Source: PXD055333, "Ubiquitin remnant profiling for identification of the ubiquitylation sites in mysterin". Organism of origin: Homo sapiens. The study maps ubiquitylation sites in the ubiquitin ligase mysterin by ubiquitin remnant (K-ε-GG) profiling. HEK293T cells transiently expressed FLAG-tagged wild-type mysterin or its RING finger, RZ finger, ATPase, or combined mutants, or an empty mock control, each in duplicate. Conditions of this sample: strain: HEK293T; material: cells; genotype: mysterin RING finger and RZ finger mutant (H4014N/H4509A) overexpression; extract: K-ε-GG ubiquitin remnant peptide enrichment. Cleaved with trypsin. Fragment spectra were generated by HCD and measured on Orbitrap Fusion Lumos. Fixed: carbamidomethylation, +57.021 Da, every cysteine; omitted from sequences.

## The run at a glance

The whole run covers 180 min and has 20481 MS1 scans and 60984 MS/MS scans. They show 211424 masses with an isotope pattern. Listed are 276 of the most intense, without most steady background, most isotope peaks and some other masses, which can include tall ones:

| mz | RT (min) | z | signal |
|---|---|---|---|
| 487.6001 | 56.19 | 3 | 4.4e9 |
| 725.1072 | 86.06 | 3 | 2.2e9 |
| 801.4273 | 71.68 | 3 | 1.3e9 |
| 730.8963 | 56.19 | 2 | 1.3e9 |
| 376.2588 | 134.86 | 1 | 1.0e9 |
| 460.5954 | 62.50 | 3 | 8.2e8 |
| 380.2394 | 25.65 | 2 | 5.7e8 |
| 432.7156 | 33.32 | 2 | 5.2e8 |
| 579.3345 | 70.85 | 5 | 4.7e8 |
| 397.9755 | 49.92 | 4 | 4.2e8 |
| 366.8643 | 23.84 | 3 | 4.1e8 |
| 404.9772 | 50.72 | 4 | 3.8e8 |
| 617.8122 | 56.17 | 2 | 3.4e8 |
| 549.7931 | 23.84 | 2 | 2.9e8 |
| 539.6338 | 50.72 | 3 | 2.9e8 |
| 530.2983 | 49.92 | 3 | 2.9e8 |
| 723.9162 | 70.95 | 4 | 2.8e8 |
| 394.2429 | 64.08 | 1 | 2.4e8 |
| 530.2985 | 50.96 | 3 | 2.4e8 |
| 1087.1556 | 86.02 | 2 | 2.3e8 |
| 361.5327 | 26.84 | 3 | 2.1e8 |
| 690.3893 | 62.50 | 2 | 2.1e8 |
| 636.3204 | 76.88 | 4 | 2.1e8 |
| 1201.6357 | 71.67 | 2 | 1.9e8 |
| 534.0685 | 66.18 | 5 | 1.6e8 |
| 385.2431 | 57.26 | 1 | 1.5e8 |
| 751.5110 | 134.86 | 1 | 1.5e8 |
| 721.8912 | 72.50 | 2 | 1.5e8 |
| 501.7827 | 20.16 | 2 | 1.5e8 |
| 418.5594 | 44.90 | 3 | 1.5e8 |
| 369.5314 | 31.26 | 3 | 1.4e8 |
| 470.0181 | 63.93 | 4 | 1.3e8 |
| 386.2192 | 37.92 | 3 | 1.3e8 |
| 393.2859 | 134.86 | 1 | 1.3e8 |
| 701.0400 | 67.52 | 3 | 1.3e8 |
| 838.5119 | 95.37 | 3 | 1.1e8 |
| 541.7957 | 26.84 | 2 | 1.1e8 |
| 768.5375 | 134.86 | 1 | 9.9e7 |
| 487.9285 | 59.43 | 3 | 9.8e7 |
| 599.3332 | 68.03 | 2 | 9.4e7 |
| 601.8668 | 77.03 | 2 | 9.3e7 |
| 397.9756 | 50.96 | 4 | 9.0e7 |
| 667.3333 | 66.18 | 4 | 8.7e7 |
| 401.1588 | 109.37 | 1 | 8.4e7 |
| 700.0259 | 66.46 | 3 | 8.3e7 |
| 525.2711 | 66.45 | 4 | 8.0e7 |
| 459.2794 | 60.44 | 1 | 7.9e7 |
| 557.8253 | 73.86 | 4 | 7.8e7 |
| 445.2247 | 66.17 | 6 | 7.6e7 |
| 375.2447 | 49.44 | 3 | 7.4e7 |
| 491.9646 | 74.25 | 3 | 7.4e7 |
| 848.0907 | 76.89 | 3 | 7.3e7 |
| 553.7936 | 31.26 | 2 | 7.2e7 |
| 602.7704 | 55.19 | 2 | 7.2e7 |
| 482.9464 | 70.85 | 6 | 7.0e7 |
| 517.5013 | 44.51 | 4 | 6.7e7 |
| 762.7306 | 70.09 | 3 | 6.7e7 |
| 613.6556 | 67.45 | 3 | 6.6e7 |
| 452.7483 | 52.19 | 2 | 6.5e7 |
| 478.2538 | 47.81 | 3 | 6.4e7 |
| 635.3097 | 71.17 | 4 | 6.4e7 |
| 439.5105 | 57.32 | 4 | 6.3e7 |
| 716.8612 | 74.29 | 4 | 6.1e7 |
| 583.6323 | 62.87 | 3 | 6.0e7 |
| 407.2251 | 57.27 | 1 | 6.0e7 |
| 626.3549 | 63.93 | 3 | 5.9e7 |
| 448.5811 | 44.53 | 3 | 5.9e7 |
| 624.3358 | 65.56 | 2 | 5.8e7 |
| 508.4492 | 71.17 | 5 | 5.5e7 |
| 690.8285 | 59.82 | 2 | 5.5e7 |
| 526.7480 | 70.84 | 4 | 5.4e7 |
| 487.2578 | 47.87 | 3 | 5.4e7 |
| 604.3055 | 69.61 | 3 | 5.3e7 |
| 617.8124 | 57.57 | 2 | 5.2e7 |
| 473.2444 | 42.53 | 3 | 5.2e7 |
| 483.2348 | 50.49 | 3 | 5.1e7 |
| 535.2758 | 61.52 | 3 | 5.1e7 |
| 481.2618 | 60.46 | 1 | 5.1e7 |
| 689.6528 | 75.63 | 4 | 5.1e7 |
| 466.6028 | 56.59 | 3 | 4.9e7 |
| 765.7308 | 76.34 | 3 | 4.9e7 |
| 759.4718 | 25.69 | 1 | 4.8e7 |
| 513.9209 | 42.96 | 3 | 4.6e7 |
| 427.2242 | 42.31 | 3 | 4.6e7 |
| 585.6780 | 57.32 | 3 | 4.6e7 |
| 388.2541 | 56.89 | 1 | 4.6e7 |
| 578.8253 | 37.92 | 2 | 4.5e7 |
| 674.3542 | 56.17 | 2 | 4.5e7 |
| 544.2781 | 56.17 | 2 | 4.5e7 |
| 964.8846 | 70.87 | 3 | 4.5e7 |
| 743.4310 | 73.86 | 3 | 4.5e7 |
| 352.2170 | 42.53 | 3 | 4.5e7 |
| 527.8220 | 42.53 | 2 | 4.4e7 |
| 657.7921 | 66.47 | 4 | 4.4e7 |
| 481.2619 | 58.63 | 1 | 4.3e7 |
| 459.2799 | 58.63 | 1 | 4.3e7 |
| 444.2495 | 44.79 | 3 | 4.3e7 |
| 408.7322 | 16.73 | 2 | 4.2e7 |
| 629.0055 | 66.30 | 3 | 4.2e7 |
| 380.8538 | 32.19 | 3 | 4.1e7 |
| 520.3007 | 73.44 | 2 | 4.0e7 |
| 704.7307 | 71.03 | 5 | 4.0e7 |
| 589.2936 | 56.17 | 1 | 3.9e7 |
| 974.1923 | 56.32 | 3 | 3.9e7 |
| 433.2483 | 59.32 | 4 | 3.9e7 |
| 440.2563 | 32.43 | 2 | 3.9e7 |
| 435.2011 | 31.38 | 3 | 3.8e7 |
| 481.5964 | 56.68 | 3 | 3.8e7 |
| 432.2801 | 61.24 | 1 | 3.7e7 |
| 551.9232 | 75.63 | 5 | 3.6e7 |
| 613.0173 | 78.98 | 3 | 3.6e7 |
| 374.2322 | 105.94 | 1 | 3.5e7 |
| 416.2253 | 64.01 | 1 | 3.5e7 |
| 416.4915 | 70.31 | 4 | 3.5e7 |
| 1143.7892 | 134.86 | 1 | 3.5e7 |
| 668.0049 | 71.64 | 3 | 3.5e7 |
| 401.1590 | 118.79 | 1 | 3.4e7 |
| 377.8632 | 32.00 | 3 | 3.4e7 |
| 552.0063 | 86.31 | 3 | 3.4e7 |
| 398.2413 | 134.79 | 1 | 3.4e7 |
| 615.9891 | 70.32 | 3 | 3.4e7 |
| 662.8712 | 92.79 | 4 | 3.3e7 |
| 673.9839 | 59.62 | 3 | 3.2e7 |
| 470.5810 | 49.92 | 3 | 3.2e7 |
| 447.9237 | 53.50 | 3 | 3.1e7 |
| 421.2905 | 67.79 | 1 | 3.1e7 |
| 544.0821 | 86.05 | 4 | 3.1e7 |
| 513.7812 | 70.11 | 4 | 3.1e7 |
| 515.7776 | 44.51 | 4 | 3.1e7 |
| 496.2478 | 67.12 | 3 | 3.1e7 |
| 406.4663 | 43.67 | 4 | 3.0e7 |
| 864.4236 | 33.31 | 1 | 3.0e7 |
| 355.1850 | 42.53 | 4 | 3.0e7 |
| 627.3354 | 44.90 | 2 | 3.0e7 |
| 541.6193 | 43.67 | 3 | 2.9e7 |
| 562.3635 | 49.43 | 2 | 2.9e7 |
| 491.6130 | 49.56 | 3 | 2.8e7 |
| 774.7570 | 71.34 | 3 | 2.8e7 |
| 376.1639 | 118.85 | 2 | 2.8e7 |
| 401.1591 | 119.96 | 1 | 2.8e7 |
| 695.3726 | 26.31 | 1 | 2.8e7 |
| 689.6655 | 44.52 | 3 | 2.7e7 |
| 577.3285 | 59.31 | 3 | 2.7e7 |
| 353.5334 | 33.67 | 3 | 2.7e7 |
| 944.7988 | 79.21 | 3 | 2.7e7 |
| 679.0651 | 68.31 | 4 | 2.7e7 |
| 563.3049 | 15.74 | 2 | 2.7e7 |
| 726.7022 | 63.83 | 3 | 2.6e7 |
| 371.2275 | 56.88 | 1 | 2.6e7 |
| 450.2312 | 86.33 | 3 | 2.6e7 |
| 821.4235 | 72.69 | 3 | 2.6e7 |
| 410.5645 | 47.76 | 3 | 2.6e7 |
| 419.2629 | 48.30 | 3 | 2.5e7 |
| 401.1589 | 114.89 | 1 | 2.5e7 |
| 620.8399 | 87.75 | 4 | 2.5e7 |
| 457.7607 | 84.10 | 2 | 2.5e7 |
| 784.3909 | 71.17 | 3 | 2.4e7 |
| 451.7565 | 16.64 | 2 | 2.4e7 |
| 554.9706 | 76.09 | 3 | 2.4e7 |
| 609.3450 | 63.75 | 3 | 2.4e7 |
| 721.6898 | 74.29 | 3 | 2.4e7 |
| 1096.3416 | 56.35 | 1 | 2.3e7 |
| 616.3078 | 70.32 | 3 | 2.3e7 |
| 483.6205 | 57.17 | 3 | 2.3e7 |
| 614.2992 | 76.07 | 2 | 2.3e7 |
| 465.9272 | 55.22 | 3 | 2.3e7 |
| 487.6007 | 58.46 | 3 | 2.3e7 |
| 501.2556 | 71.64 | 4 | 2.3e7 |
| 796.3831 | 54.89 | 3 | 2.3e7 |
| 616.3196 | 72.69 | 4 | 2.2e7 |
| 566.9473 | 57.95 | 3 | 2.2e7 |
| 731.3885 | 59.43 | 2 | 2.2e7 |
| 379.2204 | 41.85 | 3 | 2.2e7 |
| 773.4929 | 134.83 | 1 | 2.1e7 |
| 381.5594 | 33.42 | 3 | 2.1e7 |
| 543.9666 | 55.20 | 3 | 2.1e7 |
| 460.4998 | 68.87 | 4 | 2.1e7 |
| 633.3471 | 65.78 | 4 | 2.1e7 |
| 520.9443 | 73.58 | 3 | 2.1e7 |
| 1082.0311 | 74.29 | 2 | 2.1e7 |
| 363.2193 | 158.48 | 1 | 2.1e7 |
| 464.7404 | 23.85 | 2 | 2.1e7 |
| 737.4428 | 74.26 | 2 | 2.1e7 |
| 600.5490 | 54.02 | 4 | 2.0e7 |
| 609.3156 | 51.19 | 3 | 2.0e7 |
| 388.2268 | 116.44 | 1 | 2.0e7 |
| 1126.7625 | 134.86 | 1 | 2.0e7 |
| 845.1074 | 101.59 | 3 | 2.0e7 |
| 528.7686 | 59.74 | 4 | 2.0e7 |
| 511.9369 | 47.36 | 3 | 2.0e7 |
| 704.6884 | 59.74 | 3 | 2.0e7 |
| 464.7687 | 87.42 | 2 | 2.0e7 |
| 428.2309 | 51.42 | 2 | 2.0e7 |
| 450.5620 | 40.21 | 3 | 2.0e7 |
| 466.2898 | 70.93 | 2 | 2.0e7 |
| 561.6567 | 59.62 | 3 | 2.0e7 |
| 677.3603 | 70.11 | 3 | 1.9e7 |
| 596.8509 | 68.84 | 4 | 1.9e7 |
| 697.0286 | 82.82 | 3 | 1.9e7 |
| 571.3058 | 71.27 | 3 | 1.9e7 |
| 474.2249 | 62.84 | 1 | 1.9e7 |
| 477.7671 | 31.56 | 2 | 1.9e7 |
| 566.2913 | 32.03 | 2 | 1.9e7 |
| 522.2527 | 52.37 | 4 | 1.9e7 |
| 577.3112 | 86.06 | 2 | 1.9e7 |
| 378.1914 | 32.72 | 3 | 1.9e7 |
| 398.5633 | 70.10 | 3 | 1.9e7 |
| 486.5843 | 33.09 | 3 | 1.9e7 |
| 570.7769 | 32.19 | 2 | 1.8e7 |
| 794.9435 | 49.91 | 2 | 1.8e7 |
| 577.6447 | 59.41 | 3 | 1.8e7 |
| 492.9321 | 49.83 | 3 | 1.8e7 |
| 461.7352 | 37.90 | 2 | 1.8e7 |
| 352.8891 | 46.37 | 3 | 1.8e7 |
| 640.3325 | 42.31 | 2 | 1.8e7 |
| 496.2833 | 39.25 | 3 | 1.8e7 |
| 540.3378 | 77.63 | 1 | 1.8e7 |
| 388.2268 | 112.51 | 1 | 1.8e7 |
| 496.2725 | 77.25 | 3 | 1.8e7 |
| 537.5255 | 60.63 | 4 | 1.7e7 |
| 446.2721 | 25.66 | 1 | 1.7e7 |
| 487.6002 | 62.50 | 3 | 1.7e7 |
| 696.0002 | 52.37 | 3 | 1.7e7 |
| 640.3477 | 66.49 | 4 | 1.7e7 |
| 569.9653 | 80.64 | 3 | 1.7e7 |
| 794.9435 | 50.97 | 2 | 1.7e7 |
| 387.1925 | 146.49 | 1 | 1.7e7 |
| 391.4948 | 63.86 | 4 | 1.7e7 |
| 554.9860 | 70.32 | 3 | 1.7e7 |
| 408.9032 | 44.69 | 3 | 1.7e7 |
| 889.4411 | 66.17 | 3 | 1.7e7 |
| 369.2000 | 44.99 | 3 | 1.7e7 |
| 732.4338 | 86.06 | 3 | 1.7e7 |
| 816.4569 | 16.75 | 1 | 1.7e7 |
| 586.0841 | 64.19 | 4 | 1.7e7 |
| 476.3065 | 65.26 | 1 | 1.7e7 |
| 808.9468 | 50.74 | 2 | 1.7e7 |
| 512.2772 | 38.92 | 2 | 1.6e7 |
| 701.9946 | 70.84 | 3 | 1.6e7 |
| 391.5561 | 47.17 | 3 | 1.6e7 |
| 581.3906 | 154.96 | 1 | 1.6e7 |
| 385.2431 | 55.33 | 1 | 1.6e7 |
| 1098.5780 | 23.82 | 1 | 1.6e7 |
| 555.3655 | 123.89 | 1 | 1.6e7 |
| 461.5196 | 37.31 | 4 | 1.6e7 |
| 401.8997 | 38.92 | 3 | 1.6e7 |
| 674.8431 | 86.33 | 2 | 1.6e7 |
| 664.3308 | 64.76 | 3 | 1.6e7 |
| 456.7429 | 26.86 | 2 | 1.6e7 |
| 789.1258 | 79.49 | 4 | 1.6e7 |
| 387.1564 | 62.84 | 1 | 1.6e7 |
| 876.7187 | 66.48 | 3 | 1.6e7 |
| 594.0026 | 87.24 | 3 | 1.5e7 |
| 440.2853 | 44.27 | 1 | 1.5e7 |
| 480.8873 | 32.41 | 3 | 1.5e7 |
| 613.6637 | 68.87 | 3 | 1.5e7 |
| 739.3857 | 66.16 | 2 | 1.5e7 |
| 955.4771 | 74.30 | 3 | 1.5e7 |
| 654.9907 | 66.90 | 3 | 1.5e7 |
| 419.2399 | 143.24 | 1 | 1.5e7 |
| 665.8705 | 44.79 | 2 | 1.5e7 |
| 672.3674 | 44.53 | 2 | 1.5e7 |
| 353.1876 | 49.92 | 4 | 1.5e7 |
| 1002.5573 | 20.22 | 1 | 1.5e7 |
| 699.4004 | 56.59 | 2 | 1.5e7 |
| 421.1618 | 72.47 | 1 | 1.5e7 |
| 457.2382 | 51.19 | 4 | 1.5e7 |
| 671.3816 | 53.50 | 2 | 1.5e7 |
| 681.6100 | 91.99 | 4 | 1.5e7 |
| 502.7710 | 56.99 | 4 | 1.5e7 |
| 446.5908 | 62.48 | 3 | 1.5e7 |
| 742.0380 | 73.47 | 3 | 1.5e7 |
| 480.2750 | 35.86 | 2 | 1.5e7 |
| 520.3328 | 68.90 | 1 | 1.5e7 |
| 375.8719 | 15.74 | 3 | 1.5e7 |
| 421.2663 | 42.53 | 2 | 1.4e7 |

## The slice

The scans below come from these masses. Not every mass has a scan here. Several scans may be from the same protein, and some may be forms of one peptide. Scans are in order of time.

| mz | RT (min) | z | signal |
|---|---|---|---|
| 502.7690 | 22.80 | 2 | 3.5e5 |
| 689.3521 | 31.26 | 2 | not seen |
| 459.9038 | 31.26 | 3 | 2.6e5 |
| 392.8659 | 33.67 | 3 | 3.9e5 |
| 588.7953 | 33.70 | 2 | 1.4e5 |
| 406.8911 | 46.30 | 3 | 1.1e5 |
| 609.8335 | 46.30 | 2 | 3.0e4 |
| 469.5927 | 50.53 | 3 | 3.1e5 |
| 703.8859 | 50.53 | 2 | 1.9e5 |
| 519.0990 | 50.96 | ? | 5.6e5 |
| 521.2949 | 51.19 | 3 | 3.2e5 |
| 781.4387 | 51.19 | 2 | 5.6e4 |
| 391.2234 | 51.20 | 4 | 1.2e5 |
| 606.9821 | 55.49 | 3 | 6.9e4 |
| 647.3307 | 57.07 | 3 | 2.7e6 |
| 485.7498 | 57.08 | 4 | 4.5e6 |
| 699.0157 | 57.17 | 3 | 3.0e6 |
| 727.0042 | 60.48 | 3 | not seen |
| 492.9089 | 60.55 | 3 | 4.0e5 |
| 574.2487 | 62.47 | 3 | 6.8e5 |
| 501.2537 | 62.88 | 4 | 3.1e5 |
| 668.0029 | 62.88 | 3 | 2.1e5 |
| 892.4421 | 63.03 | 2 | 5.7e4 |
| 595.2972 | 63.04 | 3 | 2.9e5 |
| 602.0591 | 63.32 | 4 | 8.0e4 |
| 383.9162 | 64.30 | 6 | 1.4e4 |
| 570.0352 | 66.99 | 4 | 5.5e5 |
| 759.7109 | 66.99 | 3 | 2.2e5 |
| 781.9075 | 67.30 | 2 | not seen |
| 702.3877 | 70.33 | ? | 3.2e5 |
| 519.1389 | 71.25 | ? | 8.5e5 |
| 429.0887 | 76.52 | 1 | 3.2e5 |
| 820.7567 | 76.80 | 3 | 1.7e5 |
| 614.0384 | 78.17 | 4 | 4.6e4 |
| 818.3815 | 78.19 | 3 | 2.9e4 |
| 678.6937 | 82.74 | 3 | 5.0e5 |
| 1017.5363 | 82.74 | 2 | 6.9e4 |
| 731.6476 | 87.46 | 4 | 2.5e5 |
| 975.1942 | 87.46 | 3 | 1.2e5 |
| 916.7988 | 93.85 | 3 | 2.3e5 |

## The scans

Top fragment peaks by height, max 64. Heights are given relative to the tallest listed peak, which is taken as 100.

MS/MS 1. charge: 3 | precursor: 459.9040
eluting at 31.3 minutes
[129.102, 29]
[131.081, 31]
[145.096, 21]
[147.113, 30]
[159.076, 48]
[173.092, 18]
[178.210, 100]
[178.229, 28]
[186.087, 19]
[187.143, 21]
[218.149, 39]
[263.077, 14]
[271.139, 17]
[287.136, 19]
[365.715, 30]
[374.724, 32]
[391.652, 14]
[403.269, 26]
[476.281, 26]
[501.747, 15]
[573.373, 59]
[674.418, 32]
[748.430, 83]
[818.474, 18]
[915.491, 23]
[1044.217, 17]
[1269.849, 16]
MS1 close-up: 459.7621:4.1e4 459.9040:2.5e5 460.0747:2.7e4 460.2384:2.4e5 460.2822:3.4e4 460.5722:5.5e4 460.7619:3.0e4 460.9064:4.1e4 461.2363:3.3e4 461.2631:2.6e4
Peak assignments: {"y4": 573.373, "b2": 159.076, "y2": 218.149, "y5": 674.418, "a2": 131.081, "y1": 147.113, "y1-H2O": 129.102, "y8-H2O": 915.491, "b3": 287.136, "y7": 818.474}
Putative peptide: TGQSADSGTIK(+114.04)AK (confidence 0.99)

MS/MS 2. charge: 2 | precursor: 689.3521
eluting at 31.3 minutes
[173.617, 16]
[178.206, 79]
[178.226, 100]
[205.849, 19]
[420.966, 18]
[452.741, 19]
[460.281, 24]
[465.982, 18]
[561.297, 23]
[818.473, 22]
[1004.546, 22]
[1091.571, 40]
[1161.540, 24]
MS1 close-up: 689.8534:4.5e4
Peak assignments: {"y10": 1091.571, "y3": 460.281, "y7": 818.473, "y9": 1004.546}
Putative peptide: TGQSADSGTIK(+114.04)AK (confidence 0.80); or TGQSADSGTIKAK(+114.04) (confidence 0.10)
These differ only in where the modification sits.

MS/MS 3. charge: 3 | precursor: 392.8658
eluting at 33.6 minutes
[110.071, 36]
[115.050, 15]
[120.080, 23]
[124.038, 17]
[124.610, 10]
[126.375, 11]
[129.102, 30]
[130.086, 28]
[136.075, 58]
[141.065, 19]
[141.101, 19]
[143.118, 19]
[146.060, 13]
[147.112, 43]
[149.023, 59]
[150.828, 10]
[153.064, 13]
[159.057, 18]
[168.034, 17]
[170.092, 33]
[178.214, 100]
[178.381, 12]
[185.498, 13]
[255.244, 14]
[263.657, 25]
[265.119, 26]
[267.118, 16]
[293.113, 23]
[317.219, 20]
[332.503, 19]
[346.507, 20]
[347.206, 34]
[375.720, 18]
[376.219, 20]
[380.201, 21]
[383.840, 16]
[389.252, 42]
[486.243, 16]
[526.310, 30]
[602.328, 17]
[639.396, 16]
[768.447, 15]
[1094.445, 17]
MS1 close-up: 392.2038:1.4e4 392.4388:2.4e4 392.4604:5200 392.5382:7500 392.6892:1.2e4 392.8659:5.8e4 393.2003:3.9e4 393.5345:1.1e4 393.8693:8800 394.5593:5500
Peak assignments: {"immonium Y": 136.075, "y1": 147.112, "y2": 389.252, "immonium H": 110.071, "y1-H2O": 129.102, "y3": 526.310, "y1-NH3": 130.086, "y3 2+": 263.657, "y5-H2O 2+": 375.720, "y4": 639.396, "y5": 768.447}
Putative peptide: NMYELHK(+114.04)K (confidence 0.99)

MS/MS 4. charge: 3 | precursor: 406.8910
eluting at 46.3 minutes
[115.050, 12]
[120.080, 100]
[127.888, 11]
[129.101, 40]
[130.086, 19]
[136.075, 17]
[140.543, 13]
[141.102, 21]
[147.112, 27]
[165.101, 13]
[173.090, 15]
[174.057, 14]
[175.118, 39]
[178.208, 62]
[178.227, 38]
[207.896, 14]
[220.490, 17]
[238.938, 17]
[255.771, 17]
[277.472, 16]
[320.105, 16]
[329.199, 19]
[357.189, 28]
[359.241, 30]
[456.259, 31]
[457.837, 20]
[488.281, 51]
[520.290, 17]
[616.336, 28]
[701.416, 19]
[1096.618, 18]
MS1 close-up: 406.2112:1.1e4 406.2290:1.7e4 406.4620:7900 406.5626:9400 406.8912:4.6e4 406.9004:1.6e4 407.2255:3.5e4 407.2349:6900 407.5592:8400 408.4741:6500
Peak assignments: {"immonium F": 120.080, "y4": 488.281, "y1": 175.118, "b3": 456.259, "y3": 359.241, "y5": 616.336, "b2": 357.189, "a2": 329.199}
Putative peptide: NK(+114.04)VFQEALR (confidence 0.90)

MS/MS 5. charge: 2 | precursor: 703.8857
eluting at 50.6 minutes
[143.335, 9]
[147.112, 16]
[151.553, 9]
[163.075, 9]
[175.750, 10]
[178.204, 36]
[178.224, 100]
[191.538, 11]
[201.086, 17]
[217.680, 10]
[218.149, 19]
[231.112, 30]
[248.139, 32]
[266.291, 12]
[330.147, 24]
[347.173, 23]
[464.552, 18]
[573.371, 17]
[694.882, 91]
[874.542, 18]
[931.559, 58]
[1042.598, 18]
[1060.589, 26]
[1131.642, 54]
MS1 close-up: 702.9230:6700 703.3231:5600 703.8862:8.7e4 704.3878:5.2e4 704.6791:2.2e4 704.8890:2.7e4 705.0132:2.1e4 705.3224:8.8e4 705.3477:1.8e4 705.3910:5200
Peak assignments: {"precursor-H2O 2+": 694.882, "y8": 931.559, "y10": 1131.642, "a2": 248.139, "y9": 1060.589, "b3-NH3": 330.147, "b3": 347.173, "y2": 218.149, "y7": 874.542, "y9-H2O": 1042.598, "y4": 573.371, "int(AE)": 201.086, "y1": 147.112}
Putative peptide: QFAEGSTLK(+114.04)LAK (confidence 0.99)

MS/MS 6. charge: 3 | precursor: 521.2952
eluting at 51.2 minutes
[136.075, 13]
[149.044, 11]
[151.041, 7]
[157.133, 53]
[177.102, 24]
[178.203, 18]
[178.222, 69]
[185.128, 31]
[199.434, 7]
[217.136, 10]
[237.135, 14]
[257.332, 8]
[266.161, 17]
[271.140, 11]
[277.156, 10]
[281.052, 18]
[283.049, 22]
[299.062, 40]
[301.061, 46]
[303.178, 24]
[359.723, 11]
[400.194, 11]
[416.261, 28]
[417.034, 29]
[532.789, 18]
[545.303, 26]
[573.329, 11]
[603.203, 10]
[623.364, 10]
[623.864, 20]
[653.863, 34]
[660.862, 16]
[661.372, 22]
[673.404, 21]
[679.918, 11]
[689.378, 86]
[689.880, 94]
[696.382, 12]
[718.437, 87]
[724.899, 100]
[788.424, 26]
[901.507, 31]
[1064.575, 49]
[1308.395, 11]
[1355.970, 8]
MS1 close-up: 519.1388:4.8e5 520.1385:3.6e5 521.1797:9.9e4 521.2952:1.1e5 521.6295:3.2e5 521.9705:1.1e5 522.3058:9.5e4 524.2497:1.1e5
Peak assignments: {"y12 2+": 724.899, "y11 2+ M+1": 689.880, "y11 2+": 689.378, "a2": 157.133, "y9": 1064.575, "y10 2+": 653.863, "b2": 185.128, "y8": 901.507, "y4": 416.261, "y7": 788.424, "y5": 545.303, "y3": 303.178, "b5": 661.372, "y6": 673.404, "y9 2+": 532.789, "immonium Y": 136.075, "int(YL)": 277.156}
Putative peptide: LAAK(+114.04)YLDKELAGR (confidence 0.99)

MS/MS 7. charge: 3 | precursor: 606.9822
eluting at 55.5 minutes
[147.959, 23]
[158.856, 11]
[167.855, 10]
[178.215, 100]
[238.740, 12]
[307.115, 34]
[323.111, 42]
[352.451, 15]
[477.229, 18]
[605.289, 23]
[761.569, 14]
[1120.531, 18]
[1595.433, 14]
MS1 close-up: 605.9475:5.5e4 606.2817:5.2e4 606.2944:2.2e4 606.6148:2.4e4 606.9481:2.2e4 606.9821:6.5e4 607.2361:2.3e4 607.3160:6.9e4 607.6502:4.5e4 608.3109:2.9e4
Peak assignments: {"y5": 605.289, "y8": 1120.531, "y4": 477.229}
Putative peptide: VQTSIAVCK(+114.04)LQACAR (confidence 0.60)

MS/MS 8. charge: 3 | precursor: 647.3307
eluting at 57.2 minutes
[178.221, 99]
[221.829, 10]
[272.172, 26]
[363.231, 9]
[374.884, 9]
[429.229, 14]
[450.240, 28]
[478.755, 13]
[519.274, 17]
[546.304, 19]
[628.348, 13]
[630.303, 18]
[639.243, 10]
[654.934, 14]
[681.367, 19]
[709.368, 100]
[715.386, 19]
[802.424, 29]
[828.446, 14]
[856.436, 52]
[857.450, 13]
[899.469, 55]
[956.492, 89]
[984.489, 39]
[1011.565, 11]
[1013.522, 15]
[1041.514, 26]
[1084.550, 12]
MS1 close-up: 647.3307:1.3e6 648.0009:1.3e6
Peak assignments: {"b5": 709.368, "y8": 956.492, "y7": 899.469, "b6": 856.436, "b7": 984.489, "y6": 802.424, "y7 2+": 450.240, "y2": 272.172, "b8": 1041.514, "a5": 681.367, "b4": 546.304, "y5": 715.386, "a8": 1013.522, "a6": 828.446, "y4": 628.348, "y9": 1084.550}
Putative peptide: RFELYFQGPSSNK(+114.04)PR (confidence 0.99)

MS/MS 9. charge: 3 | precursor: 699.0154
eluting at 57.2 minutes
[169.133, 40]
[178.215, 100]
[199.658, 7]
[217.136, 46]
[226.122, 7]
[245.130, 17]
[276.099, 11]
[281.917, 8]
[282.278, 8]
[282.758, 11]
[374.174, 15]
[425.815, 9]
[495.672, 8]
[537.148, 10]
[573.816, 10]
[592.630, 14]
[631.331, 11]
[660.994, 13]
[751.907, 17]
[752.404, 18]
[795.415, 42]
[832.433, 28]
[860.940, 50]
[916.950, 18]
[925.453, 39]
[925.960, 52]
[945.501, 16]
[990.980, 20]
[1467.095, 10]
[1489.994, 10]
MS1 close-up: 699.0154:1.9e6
Peak assignments: {"y16 2+ M+1": 925.960, "y15 2+": 860.940, "a2": 217.136, "y14 2+": 795.415, "y16 2+": 925.453, "y8": 832.433, "y17 2+": 990.980, "y13 2+ M+1": 752.404, "y16-NH3 2+": 916.950, "y13 2+": 751.907, "b2": 245.130, "y9": 945.501, "b3": 374.174}
Putative peptide: LMEMSK(+114.04)DSLLGDKGQTAR as its M+1 isotope (confidence 0.90)

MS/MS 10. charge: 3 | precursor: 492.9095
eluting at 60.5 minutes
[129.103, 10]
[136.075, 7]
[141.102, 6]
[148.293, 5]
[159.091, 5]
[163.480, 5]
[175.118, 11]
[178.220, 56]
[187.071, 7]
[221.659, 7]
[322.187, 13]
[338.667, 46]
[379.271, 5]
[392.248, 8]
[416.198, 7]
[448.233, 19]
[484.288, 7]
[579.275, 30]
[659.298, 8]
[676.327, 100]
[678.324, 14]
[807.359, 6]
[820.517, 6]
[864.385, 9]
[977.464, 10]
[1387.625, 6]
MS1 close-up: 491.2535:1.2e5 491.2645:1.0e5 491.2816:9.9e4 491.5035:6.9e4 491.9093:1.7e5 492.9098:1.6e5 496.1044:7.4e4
Peak assignments: {"y5": 676.327, "y5 2+": 338.667, "y4": 579.275, "y3": 448.233, "y1": 175.118, "y8": 977.464, "y7": 864.385, "y5-NH3": 659.298, "b2": 187.071, "int(AK(+114.04)LG)": 484.288, "y6": 807.359}
Putative peptide: ADAK(+114.04)LGMPMCLR (confidence 0.99)

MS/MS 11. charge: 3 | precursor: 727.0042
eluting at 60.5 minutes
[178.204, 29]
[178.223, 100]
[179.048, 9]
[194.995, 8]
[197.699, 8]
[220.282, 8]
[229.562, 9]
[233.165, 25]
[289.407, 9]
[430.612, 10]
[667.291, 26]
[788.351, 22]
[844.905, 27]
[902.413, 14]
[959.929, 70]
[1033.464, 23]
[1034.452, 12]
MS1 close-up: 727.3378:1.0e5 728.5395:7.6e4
Peak assignments: {"y14 2+": 959.929, "y12 2+": 844.905, "y10 2+": 667.291, "a2": 233.165, "y15 2+": 1033.464, "y11 2+": 788.351, "y13 2+": 902.413}
Putative peptide: LFDDLK(+114.04)CDAERENFHR (confidence 0.90)

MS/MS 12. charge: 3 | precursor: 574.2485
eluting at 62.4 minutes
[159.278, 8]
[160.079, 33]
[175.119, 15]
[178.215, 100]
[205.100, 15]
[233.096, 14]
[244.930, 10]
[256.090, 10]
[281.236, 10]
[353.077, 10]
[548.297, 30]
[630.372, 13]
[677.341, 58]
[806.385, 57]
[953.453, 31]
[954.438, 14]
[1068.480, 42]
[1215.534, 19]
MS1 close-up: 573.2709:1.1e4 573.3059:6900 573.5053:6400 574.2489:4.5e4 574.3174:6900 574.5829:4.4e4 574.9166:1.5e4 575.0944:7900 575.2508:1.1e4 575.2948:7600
Peak assignments: {"y4": 677.341, "y5": 806.385, "y7": 1068.480, "y6": 953.453, "y3": 548.297, "y8": 1215.534, "y1": 175.119, "a2": 205.100, "b2": 233.096}
Putative peptide: MTGSEFDFEEMK(+114.04)R (confidence 0.99)

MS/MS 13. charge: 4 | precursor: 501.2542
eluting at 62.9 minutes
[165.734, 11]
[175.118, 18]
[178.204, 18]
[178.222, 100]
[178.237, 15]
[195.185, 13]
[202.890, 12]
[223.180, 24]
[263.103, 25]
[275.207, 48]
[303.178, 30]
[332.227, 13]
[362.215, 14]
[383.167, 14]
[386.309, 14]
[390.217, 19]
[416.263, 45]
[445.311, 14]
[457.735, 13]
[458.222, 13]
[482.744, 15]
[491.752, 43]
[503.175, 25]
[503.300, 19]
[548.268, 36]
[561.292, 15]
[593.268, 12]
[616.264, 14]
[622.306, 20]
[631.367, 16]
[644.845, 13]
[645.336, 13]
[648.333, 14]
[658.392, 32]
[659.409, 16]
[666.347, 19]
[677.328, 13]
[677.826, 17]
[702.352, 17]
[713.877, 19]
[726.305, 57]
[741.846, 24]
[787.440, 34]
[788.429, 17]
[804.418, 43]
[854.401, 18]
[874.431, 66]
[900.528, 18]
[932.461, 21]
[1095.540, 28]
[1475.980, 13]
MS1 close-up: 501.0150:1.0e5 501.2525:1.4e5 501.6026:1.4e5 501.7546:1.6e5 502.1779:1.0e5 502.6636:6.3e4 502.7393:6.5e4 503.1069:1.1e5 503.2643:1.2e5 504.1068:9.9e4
Peak assignments: {"y2": 275.207, "y7": 804.418, "y9 2+": 548.268, "y9": 1095.540, "y12-NH3 2+": 741.846, "y8": 932.461, "b2": 390.217, "b3": 503.300, "y11-H2O 2+ M+1": 677.826, "b4": 631.367, "y4": 445.311, "a2": 362.215, "y11-H2O 2+": 677.328, "y8-NH3 2+": 458.222, "y8-H2O 2+": 457.735, "y3": 332.227}
Putative peptide: K(+114.04)FLQEFYQDDELGKK (confidence 0.99)

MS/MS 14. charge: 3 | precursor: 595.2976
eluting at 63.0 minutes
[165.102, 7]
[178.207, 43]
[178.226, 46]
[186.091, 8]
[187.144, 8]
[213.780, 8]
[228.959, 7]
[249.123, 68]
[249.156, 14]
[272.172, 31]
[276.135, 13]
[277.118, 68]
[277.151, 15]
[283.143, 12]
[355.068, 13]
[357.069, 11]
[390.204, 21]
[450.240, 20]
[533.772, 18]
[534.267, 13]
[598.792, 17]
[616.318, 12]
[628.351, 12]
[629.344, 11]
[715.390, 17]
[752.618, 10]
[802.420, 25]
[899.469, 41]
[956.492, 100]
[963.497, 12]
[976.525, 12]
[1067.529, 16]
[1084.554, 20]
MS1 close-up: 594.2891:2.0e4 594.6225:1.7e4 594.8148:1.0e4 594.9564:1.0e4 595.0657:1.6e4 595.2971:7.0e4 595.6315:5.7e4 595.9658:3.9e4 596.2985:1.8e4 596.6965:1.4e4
Compared with scan 8, the neutral mass is about 156.10 Da lighter. Shared peaks include scan 8's y2, y4, y5, y6, y7, y7 2+, y8 and y9. Shifted by that mass: scan 8's b4 to 390.204 (b3 here).
Peak assignments: {"y8": 956.492, "b2": 277.118, "a2": 249.123, "y7": 899.469, "y2": 272.172, "y6": 802.420, "b3": 390.204, "y7 2+": 450.240, "y9": 1084.554, "y9-H2O 2+": 533.772, "y5": 715.390, "y9-NH3": 1067.529, "y9-NH3 2+": 534.267, "int(FQ)": 276.135, "int(QGP)": 283.143, "y10 2+": 616.318, "y4": 628.351}
Putative peptide: FELYFQGPSSNK(+114.04)PR (confidence 0.99)

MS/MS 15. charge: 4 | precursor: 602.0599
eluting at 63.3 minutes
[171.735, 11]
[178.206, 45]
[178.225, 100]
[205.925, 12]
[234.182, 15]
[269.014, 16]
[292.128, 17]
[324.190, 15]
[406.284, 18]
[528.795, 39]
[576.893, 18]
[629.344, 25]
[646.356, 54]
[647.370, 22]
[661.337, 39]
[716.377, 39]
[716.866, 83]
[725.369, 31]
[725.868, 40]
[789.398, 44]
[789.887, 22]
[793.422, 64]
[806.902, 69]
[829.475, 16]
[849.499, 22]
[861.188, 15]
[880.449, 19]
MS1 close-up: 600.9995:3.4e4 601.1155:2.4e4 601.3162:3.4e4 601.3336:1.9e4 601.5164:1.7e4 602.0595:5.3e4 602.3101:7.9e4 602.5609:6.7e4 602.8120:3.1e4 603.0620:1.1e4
Peak assignments: {"y11-NH3 2+": 716.866, "y12 2+": 806.902, "b6": 793.422, "b5": 646.356, "y11 2+ M+1": 725.868, "y10 2+": 661.337, "y11-H2O 2+": 716.377, "y11 2+": 725.369, "y6": 849.499, "y13 2+": 880.449, "int(YQ)": 292.128}
Putative peptide: KFLQEFYQDDELGKK(+114.04)QFK (confidence 0.45); or KFLQEFYQDDELGK(+114.04)KQFK (confidence 0.40)
These differ only in where the modification sits.

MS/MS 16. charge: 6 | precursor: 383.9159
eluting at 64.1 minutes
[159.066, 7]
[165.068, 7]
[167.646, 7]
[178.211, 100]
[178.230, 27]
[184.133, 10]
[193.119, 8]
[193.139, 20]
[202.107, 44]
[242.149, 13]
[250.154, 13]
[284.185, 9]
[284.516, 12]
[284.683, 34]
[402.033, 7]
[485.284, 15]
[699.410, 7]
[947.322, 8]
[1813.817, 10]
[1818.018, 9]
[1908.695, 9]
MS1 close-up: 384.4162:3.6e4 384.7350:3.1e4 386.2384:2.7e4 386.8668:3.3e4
Peak assignments: -
Putative peptide: no reliable match

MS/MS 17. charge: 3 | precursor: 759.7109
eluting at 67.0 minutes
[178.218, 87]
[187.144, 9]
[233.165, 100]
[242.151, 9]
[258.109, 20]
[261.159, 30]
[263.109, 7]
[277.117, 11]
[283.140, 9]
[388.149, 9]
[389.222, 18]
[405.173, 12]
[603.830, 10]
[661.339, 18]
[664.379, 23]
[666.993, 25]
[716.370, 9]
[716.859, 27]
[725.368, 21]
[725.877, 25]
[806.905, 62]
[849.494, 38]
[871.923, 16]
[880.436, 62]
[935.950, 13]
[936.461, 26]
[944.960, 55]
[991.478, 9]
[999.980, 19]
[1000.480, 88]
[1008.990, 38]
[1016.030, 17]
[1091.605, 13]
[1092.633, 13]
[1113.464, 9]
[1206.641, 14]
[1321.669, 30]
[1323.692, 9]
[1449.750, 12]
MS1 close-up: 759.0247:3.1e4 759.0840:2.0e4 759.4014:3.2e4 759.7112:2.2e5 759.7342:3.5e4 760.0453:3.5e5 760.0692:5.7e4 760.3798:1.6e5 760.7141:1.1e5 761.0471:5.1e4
Peak assignments: {"a2": 233.165, "y15-NH3 2+": 1000.480, "y13 2+": 880.436, "y12 2+": 806.905, "y14 2+": 944.960, "y15 2+": 1008.990, "y6": 849.494, "y10": 1321.669, "b2": 261.159, "y11-NH3 2+": 716.859, "y14-NH3 2+": 936.461, "y11 2+ M+1": 725.877, "y4": 664.379, "y11 2+": 725.368, "int(QE)": 258.109, "y15-H2O 2+": 999.980, "b3": 389.222, "y10 2+": 661.339, "y13-NH3 2+": 871.923, "y9": 1206.641, "y14-H2O 2+": 935.950, "y8": 1091.605, "y11": 1449.750, "int(EF)": 277.117, "y9 2+": 603.830, "y11-H2O 2+": 716.370, "int(LQ)": 242.151}
Putative peptide: FLQEFYQDDELGKK(+114.04)QFK (confidence 0.90); or FLQEFYQDDELGK(+114.04)KQFK (confidence 0.05)
These differ only in where the modification sits.

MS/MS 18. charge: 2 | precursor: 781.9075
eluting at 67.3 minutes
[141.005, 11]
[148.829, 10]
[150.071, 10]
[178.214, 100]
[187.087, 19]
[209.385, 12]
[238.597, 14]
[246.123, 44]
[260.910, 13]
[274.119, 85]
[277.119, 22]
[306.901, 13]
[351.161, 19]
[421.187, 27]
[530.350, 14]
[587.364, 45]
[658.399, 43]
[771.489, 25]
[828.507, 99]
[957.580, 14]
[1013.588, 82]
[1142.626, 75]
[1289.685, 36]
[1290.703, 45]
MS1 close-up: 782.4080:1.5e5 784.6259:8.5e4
Peak assignments: {"y7": 828.507, "b2": 274.119, "y9": 1013.588, "y10": 1142.626, "y4": 587.364, "a2": 246.123, "y5": 658.399, "y11": 1289.685, "b3": 421.187, "y6": 771.489, "int(FE)": 277.119, "y3": 530.350}
Putative peptide: SWFEGQGLAGK(+114.04)LR (confidence 0.99)

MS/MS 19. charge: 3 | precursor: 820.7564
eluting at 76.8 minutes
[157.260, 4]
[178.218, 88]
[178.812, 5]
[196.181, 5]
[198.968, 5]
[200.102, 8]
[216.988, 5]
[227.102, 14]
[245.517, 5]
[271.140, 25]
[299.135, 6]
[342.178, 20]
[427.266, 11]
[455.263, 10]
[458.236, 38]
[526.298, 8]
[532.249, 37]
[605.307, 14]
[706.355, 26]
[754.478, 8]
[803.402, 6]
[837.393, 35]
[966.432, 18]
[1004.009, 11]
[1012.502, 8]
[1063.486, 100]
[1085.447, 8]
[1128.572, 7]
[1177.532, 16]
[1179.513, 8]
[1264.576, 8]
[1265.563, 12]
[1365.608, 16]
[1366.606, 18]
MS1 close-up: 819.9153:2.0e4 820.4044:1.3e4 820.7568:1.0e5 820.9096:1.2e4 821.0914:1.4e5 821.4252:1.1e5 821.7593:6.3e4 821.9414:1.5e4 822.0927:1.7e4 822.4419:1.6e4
Peak assignments: {"y9": 1063.486, "y4": 458.236, "y9 2+": 532.249, "y7": 837.393, "y6": 706.355, "b3": 271.140, "b4": 342.178, "y12 M+1": 1366.606, "y8": 966.432, "y10": 1177.532, "y12": 1365.608, "y5": 605.307, "int(PE)": 227.102, "a5": 427.266, "b5": 455.263, "int(AQ)": 200.102, "y11": 1264.576, "b6": 526.298, "int(SNP)": 299.135}
Putative peptide: AAQALAK(+114.04)LTITSNPEMTFPGER (confidence 0.99)

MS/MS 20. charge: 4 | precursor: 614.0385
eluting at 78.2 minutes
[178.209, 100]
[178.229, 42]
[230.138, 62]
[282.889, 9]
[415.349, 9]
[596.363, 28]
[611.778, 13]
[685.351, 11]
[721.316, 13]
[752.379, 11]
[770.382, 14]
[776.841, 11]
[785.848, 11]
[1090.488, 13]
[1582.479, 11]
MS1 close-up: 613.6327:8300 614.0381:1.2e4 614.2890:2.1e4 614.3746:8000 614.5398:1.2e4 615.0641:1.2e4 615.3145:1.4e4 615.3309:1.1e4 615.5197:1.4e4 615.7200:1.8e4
Peak assignments: {"b6": 770.382, "y8": 1090.488, "y11 2+": 721.316, "b6-H2O": 752.379, "y12 2+": 785.848, "y12-H2O 2+": 776.841, "y5": 685.351}
Putative peptide: EK(+114.04)AVPMIEGYMFEEHEMIR (confidence 0.90)

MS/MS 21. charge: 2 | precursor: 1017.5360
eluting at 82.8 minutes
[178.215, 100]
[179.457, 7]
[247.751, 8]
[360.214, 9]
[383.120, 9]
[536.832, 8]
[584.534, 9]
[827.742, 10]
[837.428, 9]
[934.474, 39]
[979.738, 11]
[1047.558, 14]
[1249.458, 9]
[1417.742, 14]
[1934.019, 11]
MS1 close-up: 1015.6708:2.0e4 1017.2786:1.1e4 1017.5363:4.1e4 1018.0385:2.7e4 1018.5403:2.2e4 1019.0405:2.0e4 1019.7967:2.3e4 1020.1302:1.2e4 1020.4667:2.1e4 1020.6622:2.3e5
Peak assignments: {"y6": 934.474, "y7": 1047.558, "y10": 1417.742, "y5": 837.428}
Putative peptide: LFADAVQELLPQYK(+114.04)ER (confidence 0.90)

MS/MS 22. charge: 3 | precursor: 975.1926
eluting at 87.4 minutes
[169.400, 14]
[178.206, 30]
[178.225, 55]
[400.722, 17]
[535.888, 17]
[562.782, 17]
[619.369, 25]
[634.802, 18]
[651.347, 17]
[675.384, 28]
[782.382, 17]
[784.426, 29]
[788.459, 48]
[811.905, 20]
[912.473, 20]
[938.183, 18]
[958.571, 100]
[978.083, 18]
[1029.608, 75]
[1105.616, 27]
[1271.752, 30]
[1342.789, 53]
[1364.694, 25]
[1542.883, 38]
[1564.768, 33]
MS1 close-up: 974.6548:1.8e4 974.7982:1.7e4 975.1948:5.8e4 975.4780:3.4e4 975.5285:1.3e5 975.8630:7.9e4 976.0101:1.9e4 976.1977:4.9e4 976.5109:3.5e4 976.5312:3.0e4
Peak assignments: {"y9": 958.571, "y10": 1029.608, "y12": 1342.789, "y7": 788.459, "y14": 1542.883, "b14-NH3": 1564.768, "y11": 1271.752, "y6": 675.384, "b11 2+": 634.802, "b7": 782.382, "b6": 651.347}
Putative peptide: TAIHEVMEQQTISIAK(+114.04)AGILTTLNAR (confidence 0.90)

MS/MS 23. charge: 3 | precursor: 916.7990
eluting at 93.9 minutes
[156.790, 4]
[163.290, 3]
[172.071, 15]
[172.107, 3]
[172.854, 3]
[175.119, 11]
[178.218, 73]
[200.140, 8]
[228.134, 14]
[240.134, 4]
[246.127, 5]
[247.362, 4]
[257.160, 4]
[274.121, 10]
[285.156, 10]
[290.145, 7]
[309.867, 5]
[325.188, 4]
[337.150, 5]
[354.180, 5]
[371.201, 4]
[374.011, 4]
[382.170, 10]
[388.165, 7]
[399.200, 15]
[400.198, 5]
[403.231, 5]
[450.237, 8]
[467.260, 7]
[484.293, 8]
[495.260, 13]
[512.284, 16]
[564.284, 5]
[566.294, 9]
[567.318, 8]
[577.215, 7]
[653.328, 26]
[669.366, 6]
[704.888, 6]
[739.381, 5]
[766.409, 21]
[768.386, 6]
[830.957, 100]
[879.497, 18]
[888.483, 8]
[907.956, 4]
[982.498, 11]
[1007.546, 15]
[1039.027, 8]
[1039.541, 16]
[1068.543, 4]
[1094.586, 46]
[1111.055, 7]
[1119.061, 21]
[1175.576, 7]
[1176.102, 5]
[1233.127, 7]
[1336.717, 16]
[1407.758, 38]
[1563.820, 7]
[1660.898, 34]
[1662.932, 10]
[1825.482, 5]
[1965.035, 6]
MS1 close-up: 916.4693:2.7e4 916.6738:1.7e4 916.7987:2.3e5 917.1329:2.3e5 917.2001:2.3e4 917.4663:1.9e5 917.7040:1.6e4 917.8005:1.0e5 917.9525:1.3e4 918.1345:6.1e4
Peak assignments: {"y14 2+": 830.957, "y9": 1094.586, "y11": 1407.758, "y14": 1660.898, "y5": 653.328, "y6": 766.409, "y19 2+": 1119.061, "y7": 879.497, "y10": 1336.717, "b5": 512.284, "b19-H2O 2+": 1039.541, "y8": 1007.546, "b4": 399.200, "b2": 172.071, "int(NI)": 228.134, "b5-NH3": 495.260, "y1": 175.119, "y17 2+": 982.498, "int(IC)": 274.121, "b4-NH3": 382.170, "b3": 285.156, "y4": 566.294, "y18 2+": 1039.027, "y15 2+": 888.483, "int(NI-CO)": 200.140, "y20 2+": 1175.576, "int(NIC)": 388.165, "y13": 1563.820, "y2": 290.145, "y3": 403.231, "int(IC-CO)": 246.127, "y16-H2O 2+": 907.956, "int(PGVA)": 325.188, "a3": 257.160, "a4": 371.201}
Putative peptide: GNINICLMGDPGVAK(+114.04)SQLLSYIDR (confidence 0.99)

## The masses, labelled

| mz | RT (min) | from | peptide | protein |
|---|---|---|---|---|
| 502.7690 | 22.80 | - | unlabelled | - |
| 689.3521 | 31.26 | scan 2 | TGQSADSGTIK(+114.04)AK (site uncertain) | GOPC |
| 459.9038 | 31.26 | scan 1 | TGQSADSGTIK(+114.04)AK | GOPC |
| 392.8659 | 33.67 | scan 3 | NMYELHK(+114.04)K | EIF3F |
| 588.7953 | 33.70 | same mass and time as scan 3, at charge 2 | NMYELHK(+114.04)K | EIF3F |
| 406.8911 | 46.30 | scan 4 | NK(+114.04)VFQEALR | UNC45A |
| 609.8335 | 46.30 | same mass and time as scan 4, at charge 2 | NK(+114.04)VFQEALR | UNC45A |
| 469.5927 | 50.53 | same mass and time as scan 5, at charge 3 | QFAEGSTLK(+114.04)LAK | UNC45A |
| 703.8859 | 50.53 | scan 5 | QFAEGSTLK(+114.04)LAK | UNC45A |
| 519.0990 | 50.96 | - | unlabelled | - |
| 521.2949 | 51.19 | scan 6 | LAAK(+114.04)YLDKELAGR | GOPC |
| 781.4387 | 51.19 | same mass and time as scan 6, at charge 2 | LAAK(+114.04)YLDKELAGR | GOPC |
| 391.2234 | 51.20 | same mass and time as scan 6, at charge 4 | LAAK(+114.04)YLDKELAGR | GOPC |
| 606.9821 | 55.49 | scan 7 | VQTSIAVCK(+114.04)LQACAR (uncertain) | TTF2, if the peptide is right |
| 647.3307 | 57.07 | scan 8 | RFELYFQGPSSNK(+114.04)PR | MCM7 |
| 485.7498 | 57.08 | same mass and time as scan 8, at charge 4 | RFELYFQGPSSNK(+114.04)PR | MCM7 |
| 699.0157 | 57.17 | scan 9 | LMEMSK(+114.04)DSLLGDKGQTAR as its M+1 isotope | MCM7 |
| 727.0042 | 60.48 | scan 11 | LFDDLK(+114.04)CDAERENFHR | UNC45A |
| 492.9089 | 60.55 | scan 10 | ADAK(+114.04)LGMPMCLR | GNB1L |
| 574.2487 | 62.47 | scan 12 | MTGSEFDFEEMK(+114.04)R | GDI2 |
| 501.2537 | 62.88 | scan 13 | K(+114.04)FLQEFYQDDELGKK | MCM7 |
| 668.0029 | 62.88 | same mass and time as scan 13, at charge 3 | K(+114.04)FLQEFYQDDELGKK | MCM7 |
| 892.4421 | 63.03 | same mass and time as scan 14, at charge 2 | FELYFQGPSSNK(+114.04)PR | MCM7 |
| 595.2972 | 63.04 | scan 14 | FELYFQGPSSNK(+114.04)PR | MCM7 |
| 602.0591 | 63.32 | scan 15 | KFLQEFYQDDELGKK(+114.04)QFK (site uncertain) | MCM7 |
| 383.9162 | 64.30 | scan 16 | unlabelled | - |
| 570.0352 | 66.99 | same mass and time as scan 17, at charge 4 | FLQEFYQDDELGKK(+114.04)QFK (site uncertain) | MCM7 |
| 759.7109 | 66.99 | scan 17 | FLQEFYQDDELGKK(+114.04)QFK (site uncertain) | MCM7 |
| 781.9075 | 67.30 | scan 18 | SWFEGQGLAGK(+114.04)LR | UNC45A |
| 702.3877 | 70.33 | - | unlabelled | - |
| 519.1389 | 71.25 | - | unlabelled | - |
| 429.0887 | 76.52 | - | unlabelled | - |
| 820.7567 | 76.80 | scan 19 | AAQALAK(+114.04)LTITSNPEMTFPGER | UNC45A |
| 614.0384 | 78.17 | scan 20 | EK(+114.04)AVPMIEGYMFEEHEMIR | UNC45A |
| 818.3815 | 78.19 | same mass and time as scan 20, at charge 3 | EK(+114.04)AVPMIEGYMFEEHEMIR | UNC45A |
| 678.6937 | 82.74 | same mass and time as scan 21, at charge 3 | LFADAVQELLPQYK(+114.04)ER | MCM7 |
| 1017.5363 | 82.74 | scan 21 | LFADAVQELLPQYK(+114.04)ER | MCM7 |
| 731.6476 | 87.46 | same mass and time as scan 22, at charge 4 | TAIHEVMEQQTISIAK(+114.04)AGILTTLNAR | MCM7 |
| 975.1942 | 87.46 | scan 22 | TAIHEVMEQQTISIAK(+114.04)AGILTTLNAR | MCM7 |
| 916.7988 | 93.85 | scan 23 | GNINICLMGDPGVAK(+114.04)SQLLSYIDR | MCM7 |

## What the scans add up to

- Scans 1, 2 and 6: 2 peptides of Golgi-associated PDZ and coiled-coil motif-containing protein (GOPC, Q9HD26). These scans cover residues 137-149 and 205-217 of its 462 residues.
- Scans 4, 5, 11, 18, 19 and 20: 6 peptides of Protein unc-45 homolog A (UNC45A, Q9H3U1). These scans cover residues 125-133, 378-393, 401-413, 517-528, 708-729 and 774-792 of its 944 residues.
- Scans 8, 9, 13, 14, 15, 17, 21, 22 and 23: 9 peptides of DNA replication licensing factor MCM7 (MCM7, P33993). These scans cover residues 15-32, 76-91, 133-147, 373-396, 456-481 and 636-653 of its 719 residues.